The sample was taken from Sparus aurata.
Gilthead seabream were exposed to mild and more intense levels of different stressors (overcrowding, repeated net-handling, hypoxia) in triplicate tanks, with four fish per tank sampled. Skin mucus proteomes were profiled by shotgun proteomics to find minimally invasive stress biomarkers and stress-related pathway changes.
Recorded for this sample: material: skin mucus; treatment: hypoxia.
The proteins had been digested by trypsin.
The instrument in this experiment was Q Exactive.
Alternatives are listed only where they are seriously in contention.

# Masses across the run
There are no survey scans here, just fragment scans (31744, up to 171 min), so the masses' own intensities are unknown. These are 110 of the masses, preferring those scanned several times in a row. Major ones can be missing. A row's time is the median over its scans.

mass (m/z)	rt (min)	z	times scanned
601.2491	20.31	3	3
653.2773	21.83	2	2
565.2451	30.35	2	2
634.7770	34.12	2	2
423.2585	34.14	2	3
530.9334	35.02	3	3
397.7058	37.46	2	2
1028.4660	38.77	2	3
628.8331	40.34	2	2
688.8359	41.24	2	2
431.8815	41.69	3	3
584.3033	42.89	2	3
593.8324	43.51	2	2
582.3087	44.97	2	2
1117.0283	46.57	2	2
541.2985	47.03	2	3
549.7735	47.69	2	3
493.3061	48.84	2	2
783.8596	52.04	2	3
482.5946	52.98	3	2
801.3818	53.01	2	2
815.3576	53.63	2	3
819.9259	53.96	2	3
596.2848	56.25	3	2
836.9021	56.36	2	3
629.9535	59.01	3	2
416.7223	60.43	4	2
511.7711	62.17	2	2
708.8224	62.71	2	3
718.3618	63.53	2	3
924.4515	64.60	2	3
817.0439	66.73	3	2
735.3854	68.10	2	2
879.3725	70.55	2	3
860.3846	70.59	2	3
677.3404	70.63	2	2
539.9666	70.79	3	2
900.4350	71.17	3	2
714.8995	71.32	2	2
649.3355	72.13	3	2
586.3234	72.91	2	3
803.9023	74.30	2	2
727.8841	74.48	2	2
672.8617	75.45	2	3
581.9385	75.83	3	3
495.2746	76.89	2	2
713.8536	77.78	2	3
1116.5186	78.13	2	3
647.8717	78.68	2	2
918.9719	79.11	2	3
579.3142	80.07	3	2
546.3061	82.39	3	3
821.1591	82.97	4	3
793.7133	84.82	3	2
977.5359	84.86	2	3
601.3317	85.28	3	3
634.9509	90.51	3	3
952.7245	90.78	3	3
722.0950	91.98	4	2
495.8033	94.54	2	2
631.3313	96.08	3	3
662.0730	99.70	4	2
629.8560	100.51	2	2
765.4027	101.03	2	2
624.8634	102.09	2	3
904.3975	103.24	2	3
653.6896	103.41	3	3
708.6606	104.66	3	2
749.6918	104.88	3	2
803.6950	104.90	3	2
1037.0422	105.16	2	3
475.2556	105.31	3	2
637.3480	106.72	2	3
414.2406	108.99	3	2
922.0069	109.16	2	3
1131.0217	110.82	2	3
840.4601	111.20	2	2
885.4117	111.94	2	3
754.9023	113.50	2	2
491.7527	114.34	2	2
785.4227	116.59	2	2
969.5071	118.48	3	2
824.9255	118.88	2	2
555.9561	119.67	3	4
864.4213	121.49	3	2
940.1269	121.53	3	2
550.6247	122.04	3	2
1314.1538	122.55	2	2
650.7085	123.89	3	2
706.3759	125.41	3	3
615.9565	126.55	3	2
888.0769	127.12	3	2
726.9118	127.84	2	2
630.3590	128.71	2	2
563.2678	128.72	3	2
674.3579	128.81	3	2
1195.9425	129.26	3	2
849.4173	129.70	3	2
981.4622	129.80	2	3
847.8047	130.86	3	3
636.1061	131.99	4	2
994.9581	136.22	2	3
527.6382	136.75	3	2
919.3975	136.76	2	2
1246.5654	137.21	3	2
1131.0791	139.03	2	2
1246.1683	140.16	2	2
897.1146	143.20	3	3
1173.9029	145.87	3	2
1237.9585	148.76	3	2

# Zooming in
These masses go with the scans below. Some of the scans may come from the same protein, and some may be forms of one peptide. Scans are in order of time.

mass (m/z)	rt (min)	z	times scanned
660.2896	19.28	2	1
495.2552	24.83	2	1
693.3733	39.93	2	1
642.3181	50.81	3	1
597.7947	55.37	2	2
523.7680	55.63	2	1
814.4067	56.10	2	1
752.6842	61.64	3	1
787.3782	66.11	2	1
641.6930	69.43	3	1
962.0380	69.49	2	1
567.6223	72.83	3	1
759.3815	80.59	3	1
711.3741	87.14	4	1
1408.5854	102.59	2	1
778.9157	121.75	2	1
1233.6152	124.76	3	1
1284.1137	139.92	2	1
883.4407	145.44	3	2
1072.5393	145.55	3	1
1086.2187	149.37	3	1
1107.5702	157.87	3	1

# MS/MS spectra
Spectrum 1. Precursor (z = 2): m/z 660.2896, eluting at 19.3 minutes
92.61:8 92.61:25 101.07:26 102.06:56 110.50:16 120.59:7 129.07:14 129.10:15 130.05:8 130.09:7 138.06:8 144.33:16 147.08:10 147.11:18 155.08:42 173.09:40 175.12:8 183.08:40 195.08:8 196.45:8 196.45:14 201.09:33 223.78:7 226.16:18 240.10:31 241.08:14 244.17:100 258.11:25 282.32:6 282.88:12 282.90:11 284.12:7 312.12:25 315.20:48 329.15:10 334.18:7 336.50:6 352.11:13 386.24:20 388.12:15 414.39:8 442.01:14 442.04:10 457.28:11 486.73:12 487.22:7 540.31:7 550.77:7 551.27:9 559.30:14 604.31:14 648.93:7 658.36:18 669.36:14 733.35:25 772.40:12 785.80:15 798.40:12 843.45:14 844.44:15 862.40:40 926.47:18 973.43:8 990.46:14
Best hit: EAEQEEM[Oxidation]AAAPK [0.90]
From: Trichohyalin-like (LOC115581325, A0A671U6P6)
Peak labels:
  147.11 y1
  244.17 y2
  315.20 y3
  386.24 y4
  457.28 y5
  604.31 y6
  733.35 y7
  862.40 y8
  990.46 y9
  201.09 b2
  129.10 y1-H2O
  130.09 y1-NH3
  226.16 y2-H2O
  540.31 y6-CH4SO
  669.36 y7-CH4SO
  798.40 y8-CH4SO
  973.43 y9-NH3
  486.73 y9-H2O 2+
  487.22 y9-NH3 2+
  183.08 b2-H2O
  312.12 b3-H2O
  102.06 a1
  173.09 a2
  240.10 int(EQ-H2O)
  258.11 int(EQ)
  101.07 imm Q
Further peaks fit a co-eluting peptide: AEQM[Oxidation]ANVQNAAR, 2+, precursor 659.81. Ions: y1 175.12, b3 329.15, y5 559.30, y6 658.36, y7 772.40, y8 843.45

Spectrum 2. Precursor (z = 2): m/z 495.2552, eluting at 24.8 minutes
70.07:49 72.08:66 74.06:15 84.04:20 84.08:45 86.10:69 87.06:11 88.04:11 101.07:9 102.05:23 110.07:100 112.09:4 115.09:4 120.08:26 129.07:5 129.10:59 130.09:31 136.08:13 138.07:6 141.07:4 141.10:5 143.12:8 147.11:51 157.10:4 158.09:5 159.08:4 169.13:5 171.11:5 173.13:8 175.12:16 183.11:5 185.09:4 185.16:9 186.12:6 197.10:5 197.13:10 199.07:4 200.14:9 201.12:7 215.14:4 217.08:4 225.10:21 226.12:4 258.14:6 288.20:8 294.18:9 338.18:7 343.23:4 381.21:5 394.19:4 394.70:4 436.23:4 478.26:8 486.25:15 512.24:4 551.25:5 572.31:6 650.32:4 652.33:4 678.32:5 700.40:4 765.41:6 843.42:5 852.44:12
Best hit: HSLSSPSFK [0.99]
From: Trichohyalin-like (LOC115581325, A0A671U6P6)
Peak labels:
  147.11 y1
  294.18 y2
  381.21 y3
  478.26 y4
  652.33 y6
  765.41 y7
  852.44 y8
  225.10 b2
  338.18 b3
  512.24 b5
  129.10 y1-H2O
  130.09 y1-NH3
  678.32 b7-H2O
  197.10 a2
  486.25 precursor-H2O 2+
  157.10 int(SP-CO)
  173.13 int(SL-CO)
  183.11 int(SL-H2O)
  185.09 int(SP)
  201.12 int(SL)
  70.07 imm P
  84.08 imm K-NH3
  86.10 imm L/I
  110.07 imm H
  120.08 imm F

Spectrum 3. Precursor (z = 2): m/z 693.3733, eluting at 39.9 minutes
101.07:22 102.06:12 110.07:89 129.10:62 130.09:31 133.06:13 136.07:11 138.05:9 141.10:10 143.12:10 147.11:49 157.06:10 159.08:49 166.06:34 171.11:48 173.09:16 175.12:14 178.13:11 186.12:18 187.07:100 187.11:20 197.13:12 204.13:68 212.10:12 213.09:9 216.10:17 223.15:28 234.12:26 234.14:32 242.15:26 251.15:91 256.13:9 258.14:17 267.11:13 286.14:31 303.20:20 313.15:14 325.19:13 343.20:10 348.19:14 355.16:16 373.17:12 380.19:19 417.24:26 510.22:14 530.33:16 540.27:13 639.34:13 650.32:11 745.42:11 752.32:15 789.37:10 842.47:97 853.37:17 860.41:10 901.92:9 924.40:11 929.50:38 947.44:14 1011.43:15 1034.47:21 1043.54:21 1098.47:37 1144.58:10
Best hit: LGATNSPSQLNVGK [0.99]
From: RNA binding motif protein 25 (RBM25, A0A671YLF9)
Peak labels:
  147.11 y1
  204.13 y2
  303.20 y3
  417.24 y4
  530.33 y5
  745.42 y7
  842.47 y8
  929.50 y9
  1043.54 y10
  1144.58 y11
  171.11 b2
  242.15 b3
  343.20 b4
  129.10 y1-H2O
  130.09 y1-NH3
  186.12 y2-H2O
  187.11 y2-NH3
  325.19 b4-H2O
  143.12 a2
  313.15 int(PSQ)
  540.27 int(PSQLN)
  639.34 int(PSQLNV)
  101.07 imm Q

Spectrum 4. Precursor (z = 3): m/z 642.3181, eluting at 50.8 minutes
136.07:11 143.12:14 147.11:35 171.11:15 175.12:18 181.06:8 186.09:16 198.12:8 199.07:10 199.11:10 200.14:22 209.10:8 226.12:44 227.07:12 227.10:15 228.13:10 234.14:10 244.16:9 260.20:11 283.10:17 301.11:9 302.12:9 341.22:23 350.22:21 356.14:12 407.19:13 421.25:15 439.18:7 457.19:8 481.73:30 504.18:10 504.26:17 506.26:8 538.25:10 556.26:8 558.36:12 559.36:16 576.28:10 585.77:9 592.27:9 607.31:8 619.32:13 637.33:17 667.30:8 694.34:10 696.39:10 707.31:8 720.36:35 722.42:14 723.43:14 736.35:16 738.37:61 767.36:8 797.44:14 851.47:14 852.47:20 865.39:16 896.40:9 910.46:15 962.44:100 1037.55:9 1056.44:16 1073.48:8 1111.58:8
Best hit: VLHASETPQPEETVMEK [0.99]
From: 2',3'-cyclic-nucleotide 3'-phosphodiesterase (cnp, A0A671XM69)
Peak labels:
  147.11 y1
  407.19 y3
  506.26 y4
  607.31 y5
  736.35 y6
  865.39 y7
  962.44 y8
  481.73 y8 2+
  350.22 b3
  421.25 b4
  637.33 b6
  738.37 b7
  1073.48 y9-NH3
  585.77 y10-NH3 2+
  619.32 b6-H2O
  720.36 b7-H2O
  171.11 int(TP-CO)
  198.12 int(PQ-CO)
  199.11 int(TP)
  209.10 int(HA)
  226.12 int(PQ)
  227.10 int(PE)
  356.14 int(PEE)
  457.19 int(PEET)
  556.26 int(PEETV)

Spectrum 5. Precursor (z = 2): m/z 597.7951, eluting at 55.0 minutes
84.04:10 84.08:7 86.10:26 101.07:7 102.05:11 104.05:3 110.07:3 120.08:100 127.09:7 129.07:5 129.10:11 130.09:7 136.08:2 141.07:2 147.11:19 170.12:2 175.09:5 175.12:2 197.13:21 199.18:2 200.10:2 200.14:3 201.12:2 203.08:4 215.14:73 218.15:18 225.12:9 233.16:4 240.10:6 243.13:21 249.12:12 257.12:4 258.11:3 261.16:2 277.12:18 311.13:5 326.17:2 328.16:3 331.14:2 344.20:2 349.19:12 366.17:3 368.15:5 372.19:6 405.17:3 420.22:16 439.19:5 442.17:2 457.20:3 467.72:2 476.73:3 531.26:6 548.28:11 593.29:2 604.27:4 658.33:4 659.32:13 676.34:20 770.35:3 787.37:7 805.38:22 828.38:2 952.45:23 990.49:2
Best hit: ELFEQQAMAK [0.99]
From: Lysine--tRNA ligase (KARS1, A0A671XKX2)
Peak labels:
  147.11 y1
  218.15 y2
  349.19 y3
  420.22 y4
  548.28 y5
  676.34 y6
  805.38 y7
  952.45 y8
  476.73 y8 2+
  243.13 b2
  129.10 y1-H2O
  130.09 y1-NH3
  200.14 y2-H2O
  201.12 y2-NH3
  531.26 y5-NH3
  659.32 y6-NH3
  787.37 y7-H2O
  467.72 y8-H2O 2+
  225.12 b2-H2O
  372.19 b3-H2O
  828.38 b7-H2O
  102.05 a1
  215.14 a2
  175.09 int(AM-CO)
  200.10 int(QA)
  203.08 int(AM)
  233.16 int(LF-CO)
  240.10 int(EQ-H2O)
  249.12 int(FE-CO)
  257.12 int(QQ)
  258.11 int(EQ)
  261.16 int(LF)
  277.12 int(FE)
  328.16 int(QQA)
  331.14 int(QAM)
  405.17 int(FEQ)
  457.20 int(EQQA)
  84.04 imm E-H2O
  84.08 imm K-NH3
  86.10 imm L/I
  101.07 imm Q
  104.05 imm M
  120.08 imm F

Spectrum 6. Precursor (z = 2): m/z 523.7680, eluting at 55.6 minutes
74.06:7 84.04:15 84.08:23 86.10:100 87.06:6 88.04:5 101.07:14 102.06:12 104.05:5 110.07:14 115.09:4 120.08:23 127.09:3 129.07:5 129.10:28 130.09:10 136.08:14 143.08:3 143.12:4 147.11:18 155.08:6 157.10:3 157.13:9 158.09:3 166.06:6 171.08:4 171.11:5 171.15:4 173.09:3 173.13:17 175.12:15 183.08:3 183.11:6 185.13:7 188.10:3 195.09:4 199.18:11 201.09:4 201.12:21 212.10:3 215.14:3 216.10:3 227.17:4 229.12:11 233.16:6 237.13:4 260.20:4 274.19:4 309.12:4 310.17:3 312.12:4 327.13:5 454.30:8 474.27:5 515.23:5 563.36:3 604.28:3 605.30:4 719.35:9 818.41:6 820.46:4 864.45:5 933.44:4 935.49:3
Best hit: IDVNMAVER [0.99]
From: Nuclear receptor coactivator 5 (NCOA5, A0A671TJI7)
Peak labels:
  175.12 y1
  474.27 y4
  605.30 y5
  719.35 y6
  818.41 y7
  933.44 y8
  229.12 b2
  158.09 y1-NH3
  310.17 b3-H2O
  201.12 a2
  84.04 imm E-H2O
  86.10 imm L/I
  87.06 imm N
  88.04 imm D
  102.06 imm E
  104.05 imm M

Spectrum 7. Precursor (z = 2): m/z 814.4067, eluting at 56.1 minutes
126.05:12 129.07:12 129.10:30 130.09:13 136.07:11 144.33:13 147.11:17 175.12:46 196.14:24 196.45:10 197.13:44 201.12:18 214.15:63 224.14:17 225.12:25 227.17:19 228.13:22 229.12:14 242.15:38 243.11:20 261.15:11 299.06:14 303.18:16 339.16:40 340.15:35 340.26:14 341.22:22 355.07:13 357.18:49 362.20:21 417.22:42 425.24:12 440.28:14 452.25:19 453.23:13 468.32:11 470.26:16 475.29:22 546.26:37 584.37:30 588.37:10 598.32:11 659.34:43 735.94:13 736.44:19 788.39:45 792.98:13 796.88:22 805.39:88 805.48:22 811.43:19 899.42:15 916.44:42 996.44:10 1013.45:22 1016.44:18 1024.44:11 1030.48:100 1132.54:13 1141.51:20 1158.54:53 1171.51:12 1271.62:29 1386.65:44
Best hit: QLDLQNQELENQR [0.99]
From: Trichohyalin-like (LOC115581325, A0A671U6P6)
Peak labels:
  175.12 y1
  303.18 y2
  417.22 y3
  546.26 y4
  659.34 y5
  788.39 y6
  916.44 y7
  1030.48 y8
  1158.54 y9
  1271.62 y10
  1386.65 y11
  242.15 b2
  357.18 b3
  470.26 b4
  598.32 b5
  899.42 y7-NH3
  1013.45 y8-NH3
  1141.51 y9-NH3
  224.14 b2-H2O
  225.12 b2-NH3
  339.16 b3-H2O
  340.15 b3-NH3
  452.25 b4-H2O
  453.23 b4-NH3
  214.15 a2
  805.39 precursor-H2O 2+
  201.12 int(LD-CO)
  229.12 int(LD)
  243.11 int(QN)

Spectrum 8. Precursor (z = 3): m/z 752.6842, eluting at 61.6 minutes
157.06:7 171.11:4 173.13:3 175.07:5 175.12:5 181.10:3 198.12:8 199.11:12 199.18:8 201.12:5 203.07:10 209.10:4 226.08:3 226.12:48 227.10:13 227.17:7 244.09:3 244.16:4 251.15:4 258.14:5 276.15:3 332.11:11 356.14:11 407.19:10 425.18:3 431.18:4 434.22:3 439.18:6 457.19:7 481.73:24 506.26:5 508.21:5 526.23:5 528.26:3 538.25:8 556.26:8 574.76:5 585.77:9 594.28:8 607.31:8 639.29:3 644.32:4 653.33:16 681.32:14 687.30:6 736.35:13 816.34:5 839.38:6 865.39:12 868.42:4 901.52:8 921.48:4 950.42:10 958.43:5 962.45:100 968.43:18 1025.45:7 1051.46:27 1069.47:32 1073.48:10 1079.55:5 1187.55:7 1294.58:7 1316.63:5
Compared with scan 4, this peptide measures about 331.10 Da heavier. Recurring here: that scan's y3, y4, y5, y6, y7, y8 and y8 2+. Moved by the same mass: scan 4's b3 to 681.32 (b6 here), b6 to 968.43 (b9 here), b7 to 1069.47 (b10 here).
Best hit: SDEVLHASETPQPEETVMEK [0.99]
From: 2',3'-cyclic-nucleotide 3'-phosphodiesterase (cnp, A0A671XM69)
Peak labels:
  276.15 y2
  407.19 y3
  506.26 y4
  607.31 y5
  736.35 y6
  865.39 y7
  962.45 y8
  481.73 y8 2+
  1187.55 y10
  594.28 y10 2+
  203.07 b2
  332.11 b3
  431.18 b4
  681.32 b6
  839.38 b8
  968.43 b9
  1069.47 b10
  1294.58 b12
  258.14 y2-H2O
  1073.48 y9-NH3
  585.77 y10-NH3 2+
  950.42 b9-H2O
  1051.46 b10-H2O
  526.23 b10-H2O 2+
  574.76 b11-H2O 2+
  175.07 a2
  171.11 int(TP-CO)
  173.13 int(TV-CO)
  181.10 int(TP-H2O)
  198.12 int(PQ-CO)
  199.11 int(TP)
  201.12 int(TV)
  209.10 int(HA)
  226.12 int(PQ)
  227.10 int(PE)
  251.15 int(LH)
  356.14 int(PEE)
  425.18 int(HASE)
  457.19 int(PEET)
  556.26 int(PEETV)
  687.30 int(PEETVM)

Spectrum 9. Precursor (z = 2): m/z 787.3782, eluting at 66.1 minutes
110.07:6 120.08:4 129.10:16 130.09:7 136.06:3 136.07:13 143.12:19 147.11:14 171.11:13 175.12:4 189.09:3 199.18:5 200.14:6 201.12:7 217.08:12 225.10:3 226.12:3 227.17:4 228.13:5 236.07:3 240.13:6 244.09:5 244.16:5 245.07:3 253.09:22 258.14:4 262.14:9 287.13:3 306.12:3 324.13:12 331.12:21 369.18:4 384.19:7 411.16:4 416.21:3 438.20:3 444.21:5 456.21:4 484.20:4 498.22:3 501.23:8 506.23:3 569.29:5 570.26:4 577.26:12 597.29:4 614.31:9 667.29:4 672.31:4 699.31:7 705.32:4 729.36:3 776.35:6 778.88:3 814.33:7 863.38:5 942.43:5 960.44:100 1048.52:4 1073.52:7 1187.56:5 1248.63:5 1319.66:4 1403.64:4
Best hit: AVSENIPSAQWEDK [0.99]
From: Trichohyalin-like (LOC115581325, A0A671U6P6)
Peak labels:
  147.11 y1
  262.14 y2
  577.26 y4
  705.32 y5
  776.35 y6
  863.38 y7
  960.44 y8
  1073.52 y9
  1187.56 y10
  1403.64 y12
  171.11 b2
  258.14 b3
  501.23 b5
  614.31 b6
  129.10 y1-H2O
  130.09 y1-NH3
  942.43 y8-H2O
  240.13 b3-H2O
  369.18 b4-H2O
  484.20 b5-NH3
  597.29 b6-NH3
  143.12 a2
  189.09 int(SE-CO)
  200.14 int(NI-CO)
  217.08 int(SE)
  228.13 int(NI)
  244.09 int(EN)
  245.07 int(ED)
  287.13 int(SAQ)
  331.12 int(SEN)
  384.19 int(PSAQ)
  444.21 int(SENI)
  570.26 int(PSAQW)
  699.31 int(PSAQWE)

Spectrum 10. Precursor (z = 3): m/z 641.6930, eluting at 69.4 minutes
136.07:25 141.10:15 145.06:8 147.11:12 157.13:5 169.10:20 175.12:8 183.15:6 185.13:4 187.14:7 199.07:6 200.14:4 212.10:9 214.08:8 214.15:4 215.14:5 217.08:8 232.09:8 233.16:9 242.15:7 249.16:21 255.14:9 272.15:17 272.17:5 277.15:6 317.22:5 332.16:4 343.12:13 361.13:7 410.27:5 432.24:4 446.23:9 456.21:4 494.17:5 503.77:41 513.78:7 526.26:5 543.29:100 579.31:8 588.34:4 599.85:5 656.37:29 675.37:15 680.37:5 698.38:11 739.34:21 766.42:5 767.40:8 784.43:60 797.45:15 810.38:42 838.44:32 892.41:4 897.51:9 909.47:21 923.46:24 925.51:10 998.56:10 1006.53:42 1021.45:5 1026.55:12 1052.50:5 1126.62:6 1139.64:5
Best hit: KAPISNSVQTIQLPSSPR [0.99]
From: Mast cell protease 2-like (LOC115591691, A0A671VTF9)
Peak labels:
  175.12 y1
  272.17 y2
  446.23 y4
  543.29 y5
  272.15 y5 2+
  656.37 y6
  784.43 y7
  897.51 y8
  998.56 y9
  1126.62 y10
  200.14 b2
  410.27 b4
  249.16 b5 2+
  698.38 b7
  797.45 b8
  925.51 b9
  1026.55 b10
  513.78 b10 2+
  1139.64 b11
  255.14 y2-NH3
  526.26 y5-NH3
  766.42 y7-H2O
  767.40 y7-NH3
  680.37 b7-H2O
  141.10 int(AP-CO)
  169.10 int(AP)
  187.14 int(TI-CO)
  214.15 int(IQ-CO)
  215.14 int(TI)
  242.15 int(IQ)
Further peaks fit a co-eluting peptide: SGSELAC[Carbamidomethyl]FDAVK, 2+, precursor 642.30. Ions: b2 145.06, y1 147.11, b3 232.09, y3 317.22, b4 361.13, y4 432.24, y5 579.31, y6 739.34, y7 810.38, y8 923.46, y9 1052.50

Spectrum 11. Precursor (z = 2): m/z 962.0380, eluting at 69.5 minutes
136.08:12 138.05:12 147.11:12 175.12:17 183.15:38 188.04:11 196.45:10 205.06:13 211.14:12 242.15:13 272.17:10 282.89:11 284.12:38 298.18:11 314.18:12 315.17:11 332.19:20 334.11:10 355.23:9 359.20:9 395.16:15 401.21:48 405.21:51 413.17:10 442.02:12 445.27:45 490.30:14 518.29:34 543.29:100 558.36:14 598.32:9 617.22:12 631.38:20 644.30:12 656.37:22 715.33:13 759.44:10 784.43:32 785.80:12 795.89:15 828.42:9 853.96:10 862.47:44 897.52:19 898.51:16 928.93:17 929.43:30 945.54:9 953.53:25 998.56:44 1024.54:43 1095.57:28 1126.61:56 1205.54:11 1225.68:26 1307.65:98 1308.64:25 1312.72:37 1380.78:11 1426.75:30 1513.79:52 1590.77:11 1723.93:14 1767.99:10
The same neutral mass as scan 10, at another charge and at about the same time. Shared peaks include scan 10's y1, y2, y5, y6, y7, y8, y9 and y10.
Best hit: KAPISNSVQTIQLPSSPR [0.99]
From: Mast cell protease 2-like (LOC115591691, A0A671VTF9)
Peak labels:
  175.12 y1
  272.17 y2
  359.20 y3
  543.29 y5
  656.37 y6
  784.43 y7
  897.52 y8
  998.56 y9
  1126.61 y10
  1225.68 y11
  1312.72 y12
  1426.75 y13
  1513.79 y14
  1723.93 y16
  862.47 y16 2+
  1380.78 b13
  853.96 y16-NH3 2+
  953.53 precursor-NH3 2+
  298.18 int(PIS)
  315.17 int(ISN)
  355.23 int(IQL)
  598.32 int(PISNSV)
Further peaks fit a co-eluting peptide: GM[Oxidation]EPADPDAPVLAAGDPER, 2+, precursor 962.44. Ions: b2 205.06, b3 334.11, y3 401.21, b6 617.22, y6 644.30, y7 715.33, y8 828.42, y10 1024.54, y11 1095.57, y13 1307.65, y16 1590.77

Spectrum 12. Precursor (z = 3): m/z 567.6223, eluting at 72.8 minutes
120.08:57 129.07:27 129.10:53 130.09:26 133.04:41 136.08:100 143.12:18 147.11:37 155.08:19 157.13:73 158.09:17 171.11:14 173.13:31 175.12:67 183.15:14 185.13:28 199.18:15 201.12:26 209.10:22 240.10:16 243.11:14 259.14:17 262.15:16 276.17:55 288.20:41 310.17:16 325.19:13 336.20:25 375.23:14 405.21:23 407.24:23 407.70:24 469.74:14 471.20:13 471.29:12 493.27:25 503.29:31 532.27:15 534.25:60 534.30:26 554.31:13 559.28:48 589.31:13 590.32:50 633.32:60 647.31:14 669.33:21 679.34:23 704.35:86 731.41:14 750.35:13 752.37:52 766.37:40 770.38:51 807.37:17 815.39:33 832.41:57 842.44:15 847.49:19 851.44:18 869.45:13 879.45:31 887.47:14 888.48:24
Best hit: VVHAFDTVQAVEETR [0.99]
From: Trichohyalin-like (LOC115581325, A0A671U6P6)
Peak labels:
  175.12 y1
  276.17 y2
  405.21 y3
  534.25 y4
  633.32 y5
  704.35 y6
  832.41 y7
  336.20 b3
  407.24 b4
  554.31 b5
  669.33 b6
  770.38 b7
  869.45 b8
  158.09 y1-NH3
  259.14 y2-NH3
  815.39 y7-NH3
  407.70 y7-H2O 2+
  752.37 b7-H2O
  851.44 b8-H2O
  143.12 int(AV-CO)
  171.11 int(AV)
  173.13 int(TV-CO)
  201.12 int(TV)
  209.10 int(HA)
  471.20 int(HAFD)
  120.08 imm F
Further peaks fit a co-eluting peptide: QQLSFEIDR, 2+, precursor 568.29. Ions: y4 532.27, y5 679.34, y6 766.37, y7 879.45

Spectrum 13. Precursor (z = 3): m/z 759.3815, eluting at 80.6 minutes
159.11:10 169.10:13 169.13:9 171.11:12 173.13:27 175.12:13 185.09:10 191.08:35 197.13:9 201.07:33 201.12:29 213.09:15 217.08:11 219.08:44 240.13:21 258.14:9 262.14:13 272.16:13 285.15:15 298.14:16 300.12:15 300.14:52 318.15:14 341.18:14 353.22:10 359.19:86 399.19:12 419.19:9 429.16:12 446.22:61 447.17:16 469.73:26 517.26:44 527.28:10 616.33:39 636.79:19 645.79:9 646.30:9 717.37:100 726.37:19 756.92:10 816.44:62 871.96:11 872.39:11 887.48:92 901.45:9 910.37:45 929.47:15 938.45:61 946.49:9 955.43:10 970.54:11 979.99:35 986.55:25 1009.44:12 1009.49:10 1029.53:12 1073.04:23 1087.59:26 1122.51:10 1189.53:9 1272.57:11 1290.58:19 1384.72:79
Best hit: MSVTDTEKPAETVAVTVASPDK [0.99]
From: 2',3'-cyclic-nucleotide 3'-phosphodiesterase (cnp, A0A671XM69)
Peak labels:
  262.14 y2
  359.19 y3
  446.22 y4
  517.26 y5
  616.33 y6
  717.37 y7
  816.44 y8
  887.48 y9
  986.55 y10
  1087.59 y11
  1384.72 y14
  756.92 y15 2+
  871.96 y17 2+
  929.47 y18 2+
  979.99 y19 2+
  1029.53 y20 2+
  1073.04 y21 2+
  219.08 b2
  318.15 b3
  419.19 b4
  1189.53 b11
  1290.58 b12
  645.79 b12 2+
  341.18 y3-H2O
  201.07 b2-H2O
  300.14 b3-H2O
  1272.57 b12-H2O
  636.79 b12-H2O 2+
  191.08 a2
  169.10 int(PA)
  171.11 int(VA)
  173.13 int(VT-CO)
  185.09 int(SP)
  201.12 int(VT)
  213.09 int(PD)
  217.08 int(TD)
  240.13 int(EK-H2O)
  258.14 int(EK)
  272.16 int(TVA)
  298.14 int(PAE)
  300.12 int(SPD)
  399.19 int(PAET)
  447.17 int(TDTE)
  646.30 b12 2+ isotope

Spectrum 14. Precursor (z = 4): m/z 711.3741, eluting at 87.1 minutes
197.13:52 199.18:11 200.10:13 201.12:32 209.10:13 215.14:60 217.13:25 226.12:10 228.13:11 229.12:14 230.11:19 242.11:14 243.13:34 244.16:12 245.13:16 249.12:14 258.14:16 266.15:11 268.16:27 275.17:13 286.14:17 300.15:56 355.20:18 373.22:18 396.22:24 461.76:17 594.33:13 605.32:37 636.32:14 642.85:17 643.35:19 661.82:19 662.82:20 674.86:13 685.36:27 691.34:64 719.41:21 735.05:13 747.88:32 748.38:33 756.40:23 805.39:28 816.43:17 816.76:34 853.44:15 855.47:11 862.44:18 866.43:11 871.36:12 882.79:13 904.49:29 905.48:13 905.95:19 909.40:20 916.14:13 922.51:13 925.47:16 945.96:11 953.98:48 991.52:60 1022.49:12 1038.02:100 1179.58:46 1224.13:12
Best hit: PVAQPFKPAPSLDIGDAGRPSPAAPTER [0.90]
From: Trichohyalin-like (LOC115581325, A0A671U6P6)
Peak labels:
  925.47 y9
  605.32 y12 2+
  691.34 y14 2+
  747.88 y15 2+
  805.39 y16 2+
  953.98 y19 2+
  636.32 y19 3+
  1038.02 y21 2+
  735.05 y22 3+
  1224.13 y24 2+
  816.43 y24 3+
  882.79 y26 3+
  197.13 b2
  268.16 b3
  396.22 b4
  674.86 b13 2+
  266.15 int(PAP)
  286.14 int(DIG)
  373.22 int(PFK)
  748.38 y15 2+ isotope
  816.76 y24 3+ isotope

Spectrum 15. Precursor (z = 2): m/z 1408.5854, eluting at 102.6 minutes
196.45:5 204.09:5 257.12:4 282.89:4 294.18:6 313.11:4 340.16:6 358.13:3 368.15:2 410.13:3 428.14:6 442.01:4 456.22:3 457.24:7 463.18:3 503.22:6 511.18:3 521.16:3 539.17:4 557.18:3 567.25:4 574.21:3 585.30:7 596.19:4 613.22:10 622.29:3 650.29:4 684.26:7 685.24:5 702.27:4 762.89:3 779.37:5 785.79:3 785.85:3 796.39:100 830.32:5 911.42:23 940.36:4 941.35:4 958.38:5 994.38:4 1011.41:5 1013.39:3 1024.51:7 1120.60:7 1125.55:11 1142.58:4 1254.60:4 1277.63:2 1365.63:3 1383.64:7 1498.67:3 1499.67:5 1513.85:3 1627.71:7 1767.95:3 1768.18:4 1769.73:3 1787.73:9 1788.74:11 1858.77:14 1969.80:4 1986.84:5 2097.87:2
Best hit: ESNDQGAQQAC[Carbamidomethyl]EDEETLDPNQYFK [0.99]
From: Lysine--tRNA ligase (KARS1, A0A671XKX2)
Peak labels:
  294.18 y2
  457.24 y3
  585.30 y4
  796.39 y6
  911.42 y7
  1024.51 y8
  1125.55 y9
  1254.60 y10
  1383.64 y11
  1498.67 y12
  1627.71 y13
  1787.73 y14
  1858.77 y15
  1986.84 y16
  574.21 b5
  702.27 b7
  830.32 b8
  958.38 b9
  779.37 y6-NH3
  1365.63 y11-H2O
  1769.73 y14-H2O
  1969.80 y16-NH3
  2097.87 y17-NH3
  313.11 b3-H2O
  428.14 b4-H2O
  557.18 b5-NH3
  613.22 b6-H2O
  684.26 b7-H2O
  685.24 b7-NH3
  940.36 b9-H2O
  941.35 b9-NH3
  1011.41 b10-H2O
  257.12 int(QQ)
  340.16 int(PNQ)
  358.13 int(NDQ)
  503.22 int(PNQY)
  650.29 int(PNQYF)
  1499.67 y12 isotope
  1788.74 y14 isotope

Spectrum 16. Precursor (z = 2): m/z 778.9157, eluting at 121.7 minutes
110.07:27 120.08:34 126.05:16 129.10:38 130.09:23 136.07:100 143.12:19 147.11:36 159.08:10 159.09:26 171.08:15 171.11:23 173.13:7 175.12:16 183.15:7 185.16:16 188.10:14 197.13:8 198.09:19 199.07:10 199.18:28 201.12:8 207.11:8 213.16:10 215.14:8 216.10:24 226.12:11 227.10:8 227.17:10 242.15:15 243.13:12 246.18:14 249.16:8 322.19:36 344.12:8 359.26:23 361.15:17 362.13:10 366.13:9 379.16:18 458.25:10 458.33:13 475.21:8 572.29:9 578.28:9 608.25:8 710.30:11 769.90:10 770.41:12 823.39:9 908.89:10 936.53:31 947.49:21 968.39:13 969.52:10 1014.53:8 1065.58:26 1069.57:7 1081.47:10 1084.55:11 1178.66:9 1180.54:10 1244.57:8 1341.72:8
Best hit: QSYLESYDIVLVK [0.99]
From: 5'-nucleotidase (NT5C3B, A0A671XPD1)
Peak labels:
  147.11 y1
  246.18 y2
  359.26 y3
  458.33 y4
  936.53 y8
  1065.58 y9
  1178.66 y10
  1341.72 y11
  216.10 b2
  379.16 b3
  129.10 y1-H2O
  130.09 y1-NH3
  198.09 b2-H2O
  199.07 b2-NH3
  361.15 b3-H2O
  362.13 b3-NH3
  475.21 b4-NH3
  968.39 b8-H2O
  1081.47 b9-H2O
  1180.54 b10-H2O
  188.10 a2
  769.90 precursor-H2O 2+
  185.16 int(IV-CO)
  213.16 int(IV)
  215.14 int(LE-CO)
  243.13 int(LE)
  366.13 int(SYD)
  136.07 imm Y
  770.41 precursor-H2O 2+ isotope
Further peaks fit a co-eluting peptide: AGWC[Carbamidomethyl]DGLQVNPWR, 2+, precursor 779.86. Ions: y1 175.12, y3 458.25, y4 572.29, y8 969.52, y9 1084.55, y10 1244.57

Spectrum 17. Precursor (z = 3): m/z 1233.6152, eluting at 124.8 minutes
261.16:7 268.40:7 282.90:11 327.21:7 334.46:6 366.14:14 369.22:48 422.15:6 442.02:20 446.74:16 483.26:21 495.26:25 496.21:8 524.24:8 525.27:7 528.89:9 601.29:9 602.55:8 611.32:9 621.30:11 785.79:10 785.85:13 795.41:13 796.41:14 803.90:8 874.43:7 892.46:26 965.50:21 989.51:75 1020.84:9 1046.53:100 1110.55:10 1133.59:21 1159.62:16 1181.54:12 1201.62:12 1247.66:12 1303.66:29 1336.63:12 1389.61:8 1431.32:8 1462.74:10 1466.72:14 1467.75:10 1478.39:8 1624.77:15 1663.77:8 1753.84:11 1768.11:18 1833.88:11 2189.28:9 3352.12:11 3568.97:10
Best hit: ILSLFNSGSGGSVGAGGPATSQQSAYGSLGPPPSQNPPR with an M+1 precursor [0.80]; ILSLFNSGSGGSVGAGGPATSQQ[Deamidated]SAYGSLGPPPSQNPPR [0.10]
The extra dalton could be deamidation or an isotope peak.
From: Nuclear receptor coactivator 5 (NCOA5, A0A671TJI7)
Peak labels, assuming the first:
  369.22 y3
  483.26 y4
  611.32 y5
  795.41 y7
  892.46 y8
  446.74 y8 2+
  989.51 y9
  495.26 y9 2+
  1046.53 y10
  1159.62 y11
  1303.66 y13
  1466.72 y14
  803.90 y16-H2O 2+
  1201.62 b13-H2O
  261.16 int(LF)
  524.24 int(PPSQN)
  621.30 int(PPPSQN)
  796.41 y7 isotope

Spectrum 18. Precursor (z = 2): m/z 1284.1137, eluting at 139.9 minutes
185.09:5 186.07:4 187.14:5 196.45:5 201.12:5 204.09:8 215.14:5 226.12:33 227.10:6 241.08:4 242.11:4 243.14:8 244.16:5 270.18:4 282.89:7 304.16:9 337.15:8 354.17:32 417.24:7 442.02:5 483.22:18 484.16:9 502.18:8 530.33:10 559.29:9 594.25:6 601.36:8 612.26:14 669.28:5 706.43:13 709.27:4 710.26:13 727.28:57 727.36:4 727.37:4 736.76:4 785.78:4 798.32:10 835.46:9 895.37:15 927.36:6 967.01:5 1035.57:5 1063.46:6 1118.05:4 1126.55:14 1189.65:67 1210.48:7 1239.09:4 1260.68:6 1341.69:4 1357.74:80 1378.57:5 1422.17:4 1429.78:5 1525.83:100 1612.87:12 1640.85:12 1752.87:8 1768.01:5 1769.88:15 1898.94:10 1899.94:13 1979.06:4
Best hit: DAEPQQEEDPAPAPGSLSFALLER [0.99]
From: 2',3'-cyclic-nucleotide 3'-phosphodiesterase (cnp, A0A671XM69)
Peak labels:
  304.16 y2
  417.24 y3
  530.33 y4
  601.36 y5
  835.46 y7
  1035.57 y9
  1189.65 y11
  1260.68 y12
  1357.74 y13
  1525.83 y15
  1640.85 y16
  1769.88 y17
  1898.94 y18
  1126.55 y21 2+
  669.28 b6
  798.32 b7
  927.36 b8
  1210.48 b11
  1378.57 b13
  1752.87 y17-NH3
  1118.05 y21-NH3 2+
  201.12 int(SL)
  226.12 int(PQ)
  227.10 int(EP)
  242.11 int(PGS)
  354.17 int(PQQ)
  483.22 int(EPQQ)
  502.18 int(QEED)
  612.26 int(PQQEE)
  727.28 int(PQQEED)
  1899.94 y18 isotope

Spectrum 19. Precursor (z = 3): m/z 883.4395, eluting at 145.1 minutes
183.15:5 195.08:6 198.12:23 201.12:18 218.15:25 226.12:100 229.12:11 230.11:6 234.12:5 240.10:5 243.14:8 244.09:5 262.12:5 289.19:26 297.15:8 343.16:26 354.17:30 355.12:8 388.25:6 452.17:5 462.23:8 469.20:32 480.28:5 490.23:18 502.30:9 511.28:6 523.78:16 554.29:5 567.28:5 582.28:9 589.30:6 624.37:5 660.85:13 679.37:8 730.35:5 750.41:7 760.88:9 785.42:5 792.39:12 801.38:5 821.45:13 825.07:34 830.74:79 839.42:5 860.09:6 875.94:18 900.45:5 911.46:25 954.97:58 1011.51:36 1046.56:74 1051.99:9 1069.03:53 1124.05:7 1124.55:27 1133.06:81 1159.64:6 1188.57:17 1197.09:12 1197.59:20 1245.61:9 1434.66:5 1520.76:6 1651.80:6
Best hit: ASAGPPTEVQGLQGRASAGPPTEEQGR [0.60]
From: Uncharacterized protein (A0A671X6J1), if the peptide is right
Peak labels:
  1133.06 y22 2+
  1245.61 y25 2+
  830.74 y25 3+
  230.11 b3
  582.28 b7
  1520.76 b16
  760.88 b16 2+
  1124.05 y22-H2O 2+
  1124.55 y22-NH3 2+
  792.39 b9-H2O
  554.29 a7
Further peaks fit a co-eluting peptide: DLNFVTISSPLATQIPQAAGAAYAVK, 3+, precursor 882.81. Ions: b2 229.12, b3 343.16, y4 480.28, b4 490.23, b5 589.30, y7 679.37, y8 750.41, y9 821.45, y11 1046.56, y12 1159.64

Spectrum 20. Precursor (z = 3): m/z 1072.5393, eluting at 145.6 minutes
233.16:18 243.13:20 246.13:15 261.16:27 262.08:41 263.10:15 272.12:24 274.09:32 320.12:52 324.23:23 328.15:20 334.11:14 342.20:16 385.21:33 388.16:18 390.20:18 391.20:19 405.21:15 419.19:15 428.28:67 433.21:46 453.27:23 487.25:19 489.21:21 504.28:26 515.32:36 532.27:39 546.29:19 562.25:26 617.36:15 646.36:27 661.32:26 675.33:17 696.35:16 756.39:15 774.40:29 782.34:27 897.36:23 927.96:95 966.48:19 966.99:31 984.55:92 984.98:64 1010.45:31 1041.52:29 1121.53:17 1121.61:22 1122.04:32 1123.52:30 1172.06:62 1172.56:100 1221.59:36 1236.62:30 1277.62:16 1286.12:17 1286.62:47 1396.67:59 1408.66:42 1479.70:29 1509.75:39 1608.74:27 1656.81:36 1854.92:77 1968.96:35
Best hit: LVGDFLEVTC[Carbamidomethyl]INPTFIC[Carbamidomethyl]DHPQIMSPLAK [0.99]
From: Lysine--tRNA ligase (KARS1, A0A671XKX2)
Peak labels:
  428.28 y4
  515.32 y5
  646.36 y6
  984.55 y9
  1121.61 y10
  1396.67 y12
  1509.75 y13
  1656.81 y14
  1854.92 y16
  927.96 y16 2+
  1968.96 y17
  984.98 y17 2+
  1041.52 y18 2+
  1121.53 y19 2+
  1172.06 y20 2+
  1221.59 y21 2+
  1286.12 y22 2+
  385.21 b4
  532.27 b5
  774.40 b7
  756.39 b7-H2O
  504.28 a5
  233.16 int(FL-CO)
  243.13 int(LE)
  261.16 int(FL)
  262.08 int(TC[Carbamidomethyl])
  263.10 int(DF)
  272.12 int(VGD)
  320.12 int(GDF)
  342.20 int(LEV)
  388.16 int(C[Carbamidomethyl]IN)
  390.20 int(FLE)
  419.19 int(VGDF)
  433.21 int(GDFL)
  489.21 int(TC[Carbamidomethyl]IN)
  1122.04 y19 2+ isotope
  1172.56 y20 2+ isotope
  1286.62 y22 2+ isotope

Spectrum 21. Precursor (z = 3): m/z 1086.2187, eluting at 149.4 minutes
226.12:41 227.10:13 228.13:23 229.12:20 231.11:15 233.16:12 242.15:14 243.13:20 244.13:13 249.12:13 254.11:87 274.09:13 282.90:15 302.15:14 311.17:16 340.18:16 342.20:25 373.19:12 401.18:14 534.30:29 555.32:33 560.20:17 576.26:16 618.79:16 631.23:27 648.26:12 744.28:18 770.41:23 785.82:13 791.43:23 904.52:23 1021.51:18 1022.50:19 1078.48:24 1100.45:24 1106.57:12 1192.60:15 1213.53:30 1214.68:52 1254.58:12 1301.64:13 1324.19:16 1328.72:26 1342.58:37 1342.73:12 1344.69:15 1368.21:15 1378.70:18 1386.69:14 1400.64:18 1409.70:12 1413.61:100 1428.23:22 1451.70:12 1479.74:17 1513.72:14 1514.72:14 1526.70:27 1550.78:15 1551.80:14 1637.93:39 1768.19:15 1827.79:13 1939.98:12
Best hit: FTAAMSPELIQQFLQATVSGLHDSQPPSVR with an M+1 precursor [0.65]; FTAAMSPELIQQFLQ[Deamidated]ATVSGLHDSQPPSVR [0.15]
The extra dalton could be deamidation or an isotope peak.
From: Importin 9 (IPO9, A0A671XL07)
Peak labels, assuming the first:
  555.32 y5
  770.41 y7
  1022.50 y9
  1192.60 y11
  1378.70 y13
  1479.74 y14
  1550.78 y15
  1324.19 y24 2+
  249.12 b2
  231.11 b2-H2O
  302.15 b3-H2O
  373.19 b4-H2O

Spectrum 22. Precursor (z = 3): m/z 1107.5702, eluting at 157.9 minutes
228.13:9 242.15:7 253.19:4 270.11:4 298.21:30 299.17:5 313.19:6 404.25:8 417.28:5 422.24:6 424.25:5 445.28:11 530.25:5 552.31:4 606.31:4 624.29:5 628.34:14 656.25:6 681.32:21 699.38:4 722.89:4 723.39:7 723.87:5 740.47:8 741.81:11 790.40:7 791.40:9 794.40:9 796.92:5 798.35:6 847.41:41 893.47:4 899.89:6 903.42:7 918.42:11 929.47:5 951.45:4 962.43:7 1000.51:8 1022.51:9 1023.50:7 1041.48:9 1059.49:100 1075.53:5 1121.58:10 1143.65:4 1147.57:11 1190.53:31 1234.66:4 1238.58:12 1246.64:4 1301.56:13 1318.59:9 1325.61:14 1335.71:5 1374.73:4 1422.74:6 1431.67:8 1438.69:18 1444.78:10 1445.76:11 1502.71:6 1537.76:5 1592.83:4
Best hit: ALIFPVVQQFTEAFVQALQMPDGPSSDSGLK [0.99]
From: Importin 9 (IPO9, A0A671XL07)
Peak labels:
  404.25 y4
  606.31 y6
  790.40 y8
  847.41 y9
  962.43 y10
  1059.49 y11
  530.25 y11 2+
  1190.53 y12
  1318.59 y13
  1431.67 y14
  1502.71 y15
  1438.69 y27 2+
  298.21 b3
  445.28 b4
  740.47 b7
  1143.65 b10
  1444.78 b13
  1041.48 y11-H2O
  1301.56 y13-NH3
  417.28 a4
  228.13 int(VQ)
  242.15 int(LQ)
  270.11 int(PDG)
  299.17 int(VQA)
  313.19 int(QAL)
  424.25 int(PVVQ)
  552.31 int(PVVQQ)
  699.38 int(PVVQQF)
Further peaks fit a co-eluting peptide: DLYANTVLSGGTTMYPGIADR, 2+, precursor 1108.04. Ions: y6 628.34, y7 791.40, y12 1238.58, y13 1325.61, y15 1537.76

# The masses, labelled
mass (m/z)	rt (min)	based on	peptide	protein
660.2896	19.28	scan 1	EAEQEEM[Oxidation]AAAPK	Trichohyalin-like (A0A671U6P6)
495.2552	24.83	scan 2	HSLSSPSFK	Trichohyalin-like (A0A671U6P6)
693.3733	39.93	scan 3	LGATNSPSQLNVGK	RBM25
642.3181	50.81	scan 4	VLHASETPQPEETVMEK	cnp
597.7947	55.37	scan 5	ELFEQQAMAK	KARS1
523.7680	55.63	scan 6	IDVNMAVER	NCOA5
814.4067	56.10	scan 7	QLDLQNQELENQR	Trichohyalin-like (A0A671U6P6)
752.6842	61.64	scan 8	SDEVLHASETPQPEETVMEK	cnp
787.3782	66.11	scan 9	AVSENIPSAQWEDK	Trichohyalin-like (A0A671U6P6)
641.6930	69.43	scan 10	KAPISNSVQTIQLPSSPR	Mast cell protease 2-like (A0A671VTF9)
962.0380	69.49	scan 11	KAPISNSVQTIQLPSSPR	Mast cell protease 2-like (A0A671VTF9)
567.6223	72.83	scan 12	VVHAFDTVQAVEETR	Trichohyalin-like (A0A671U6P6)
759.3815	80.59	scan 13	MSVTDTEKPAETVAVTVASPDK	cnp
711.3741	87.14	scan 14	PVAQPFKPAPSLDIGDAGRPSPAAPTER	Trichohyalin-like (A0A671U6P6)
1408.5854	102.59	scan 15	ESNDQGAQQAC[Carbamidomethyl]EDEETLDPNQYFK	KARS1
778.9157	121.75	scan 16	QSYLESYDIVLVK	NT5C3B
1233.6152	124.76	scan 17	ILSLFNSGSGGSVGAGGPATSQQSAYGSLGPPPSQNPPR with an M+1 precursor (uncertain)	NCOA5
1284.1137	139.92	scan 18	DAEPQQEEDPAPAPGSLSFALLER	cnp
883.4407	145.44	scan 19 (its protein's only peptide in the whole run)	ASAGPPTEVQGLQGRASAGPPTEEQGR (uncertain)	Uncharacterized protein (A0A671X6J1), if the peptide is right (rests on one peptide)
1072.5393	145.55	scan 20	LVGDFLEVTC[Carbamidomethyl]INPTFIC[Carbamidomethyl]DHPQIMSPLAK	KARS1
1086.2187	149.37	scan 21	FTAAMSPELIQQFLQATVSGLHDSQPPSVR with an M+1 precursor (uncertain)	IPO9
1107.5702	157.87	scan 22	ALIFPVVQQFTEAFVQALQMPDGPSSDSGLK	IPO9

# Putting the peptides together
- Scans 1, 2, 7, 9, 12 and 14: 6 peptides of Trichohyalin-like (LOC115581325, A0A671U6P6). These scans cover residues 143-170, 539-547, 574-602, 677-688 and 1164-1176 of its 1775 residues.
- Scans 4, 8, 13 and 18: 4 peptides of 2',3'-cyclic-nucleotide 3'-phosphodiesterase (cnp, A0A671XM69). These scans cover residues 6-25, 214-235 and 330-353 of its 734 residues.
- Scans 5, 15 and 20: 3 peptides of Lysine--tRNA ligase (KARS1, A0A671XKX2). These scans cover residues 75-98, 467-494 and 530-539 of its 609 residues.
- Scans 6 and 17: 2 peptides of Nuclear receptor coactivator 5 (NCOA5, A0A671TJI7). These scans cover residues 92-100 and 564-602 of its 692 residues.
- Scans 21 and 22: 2 peptides of Importin 9 (IPO9, A0A671XL07). These scans cover residues 252-282 and 527-556 of its 1052 residues.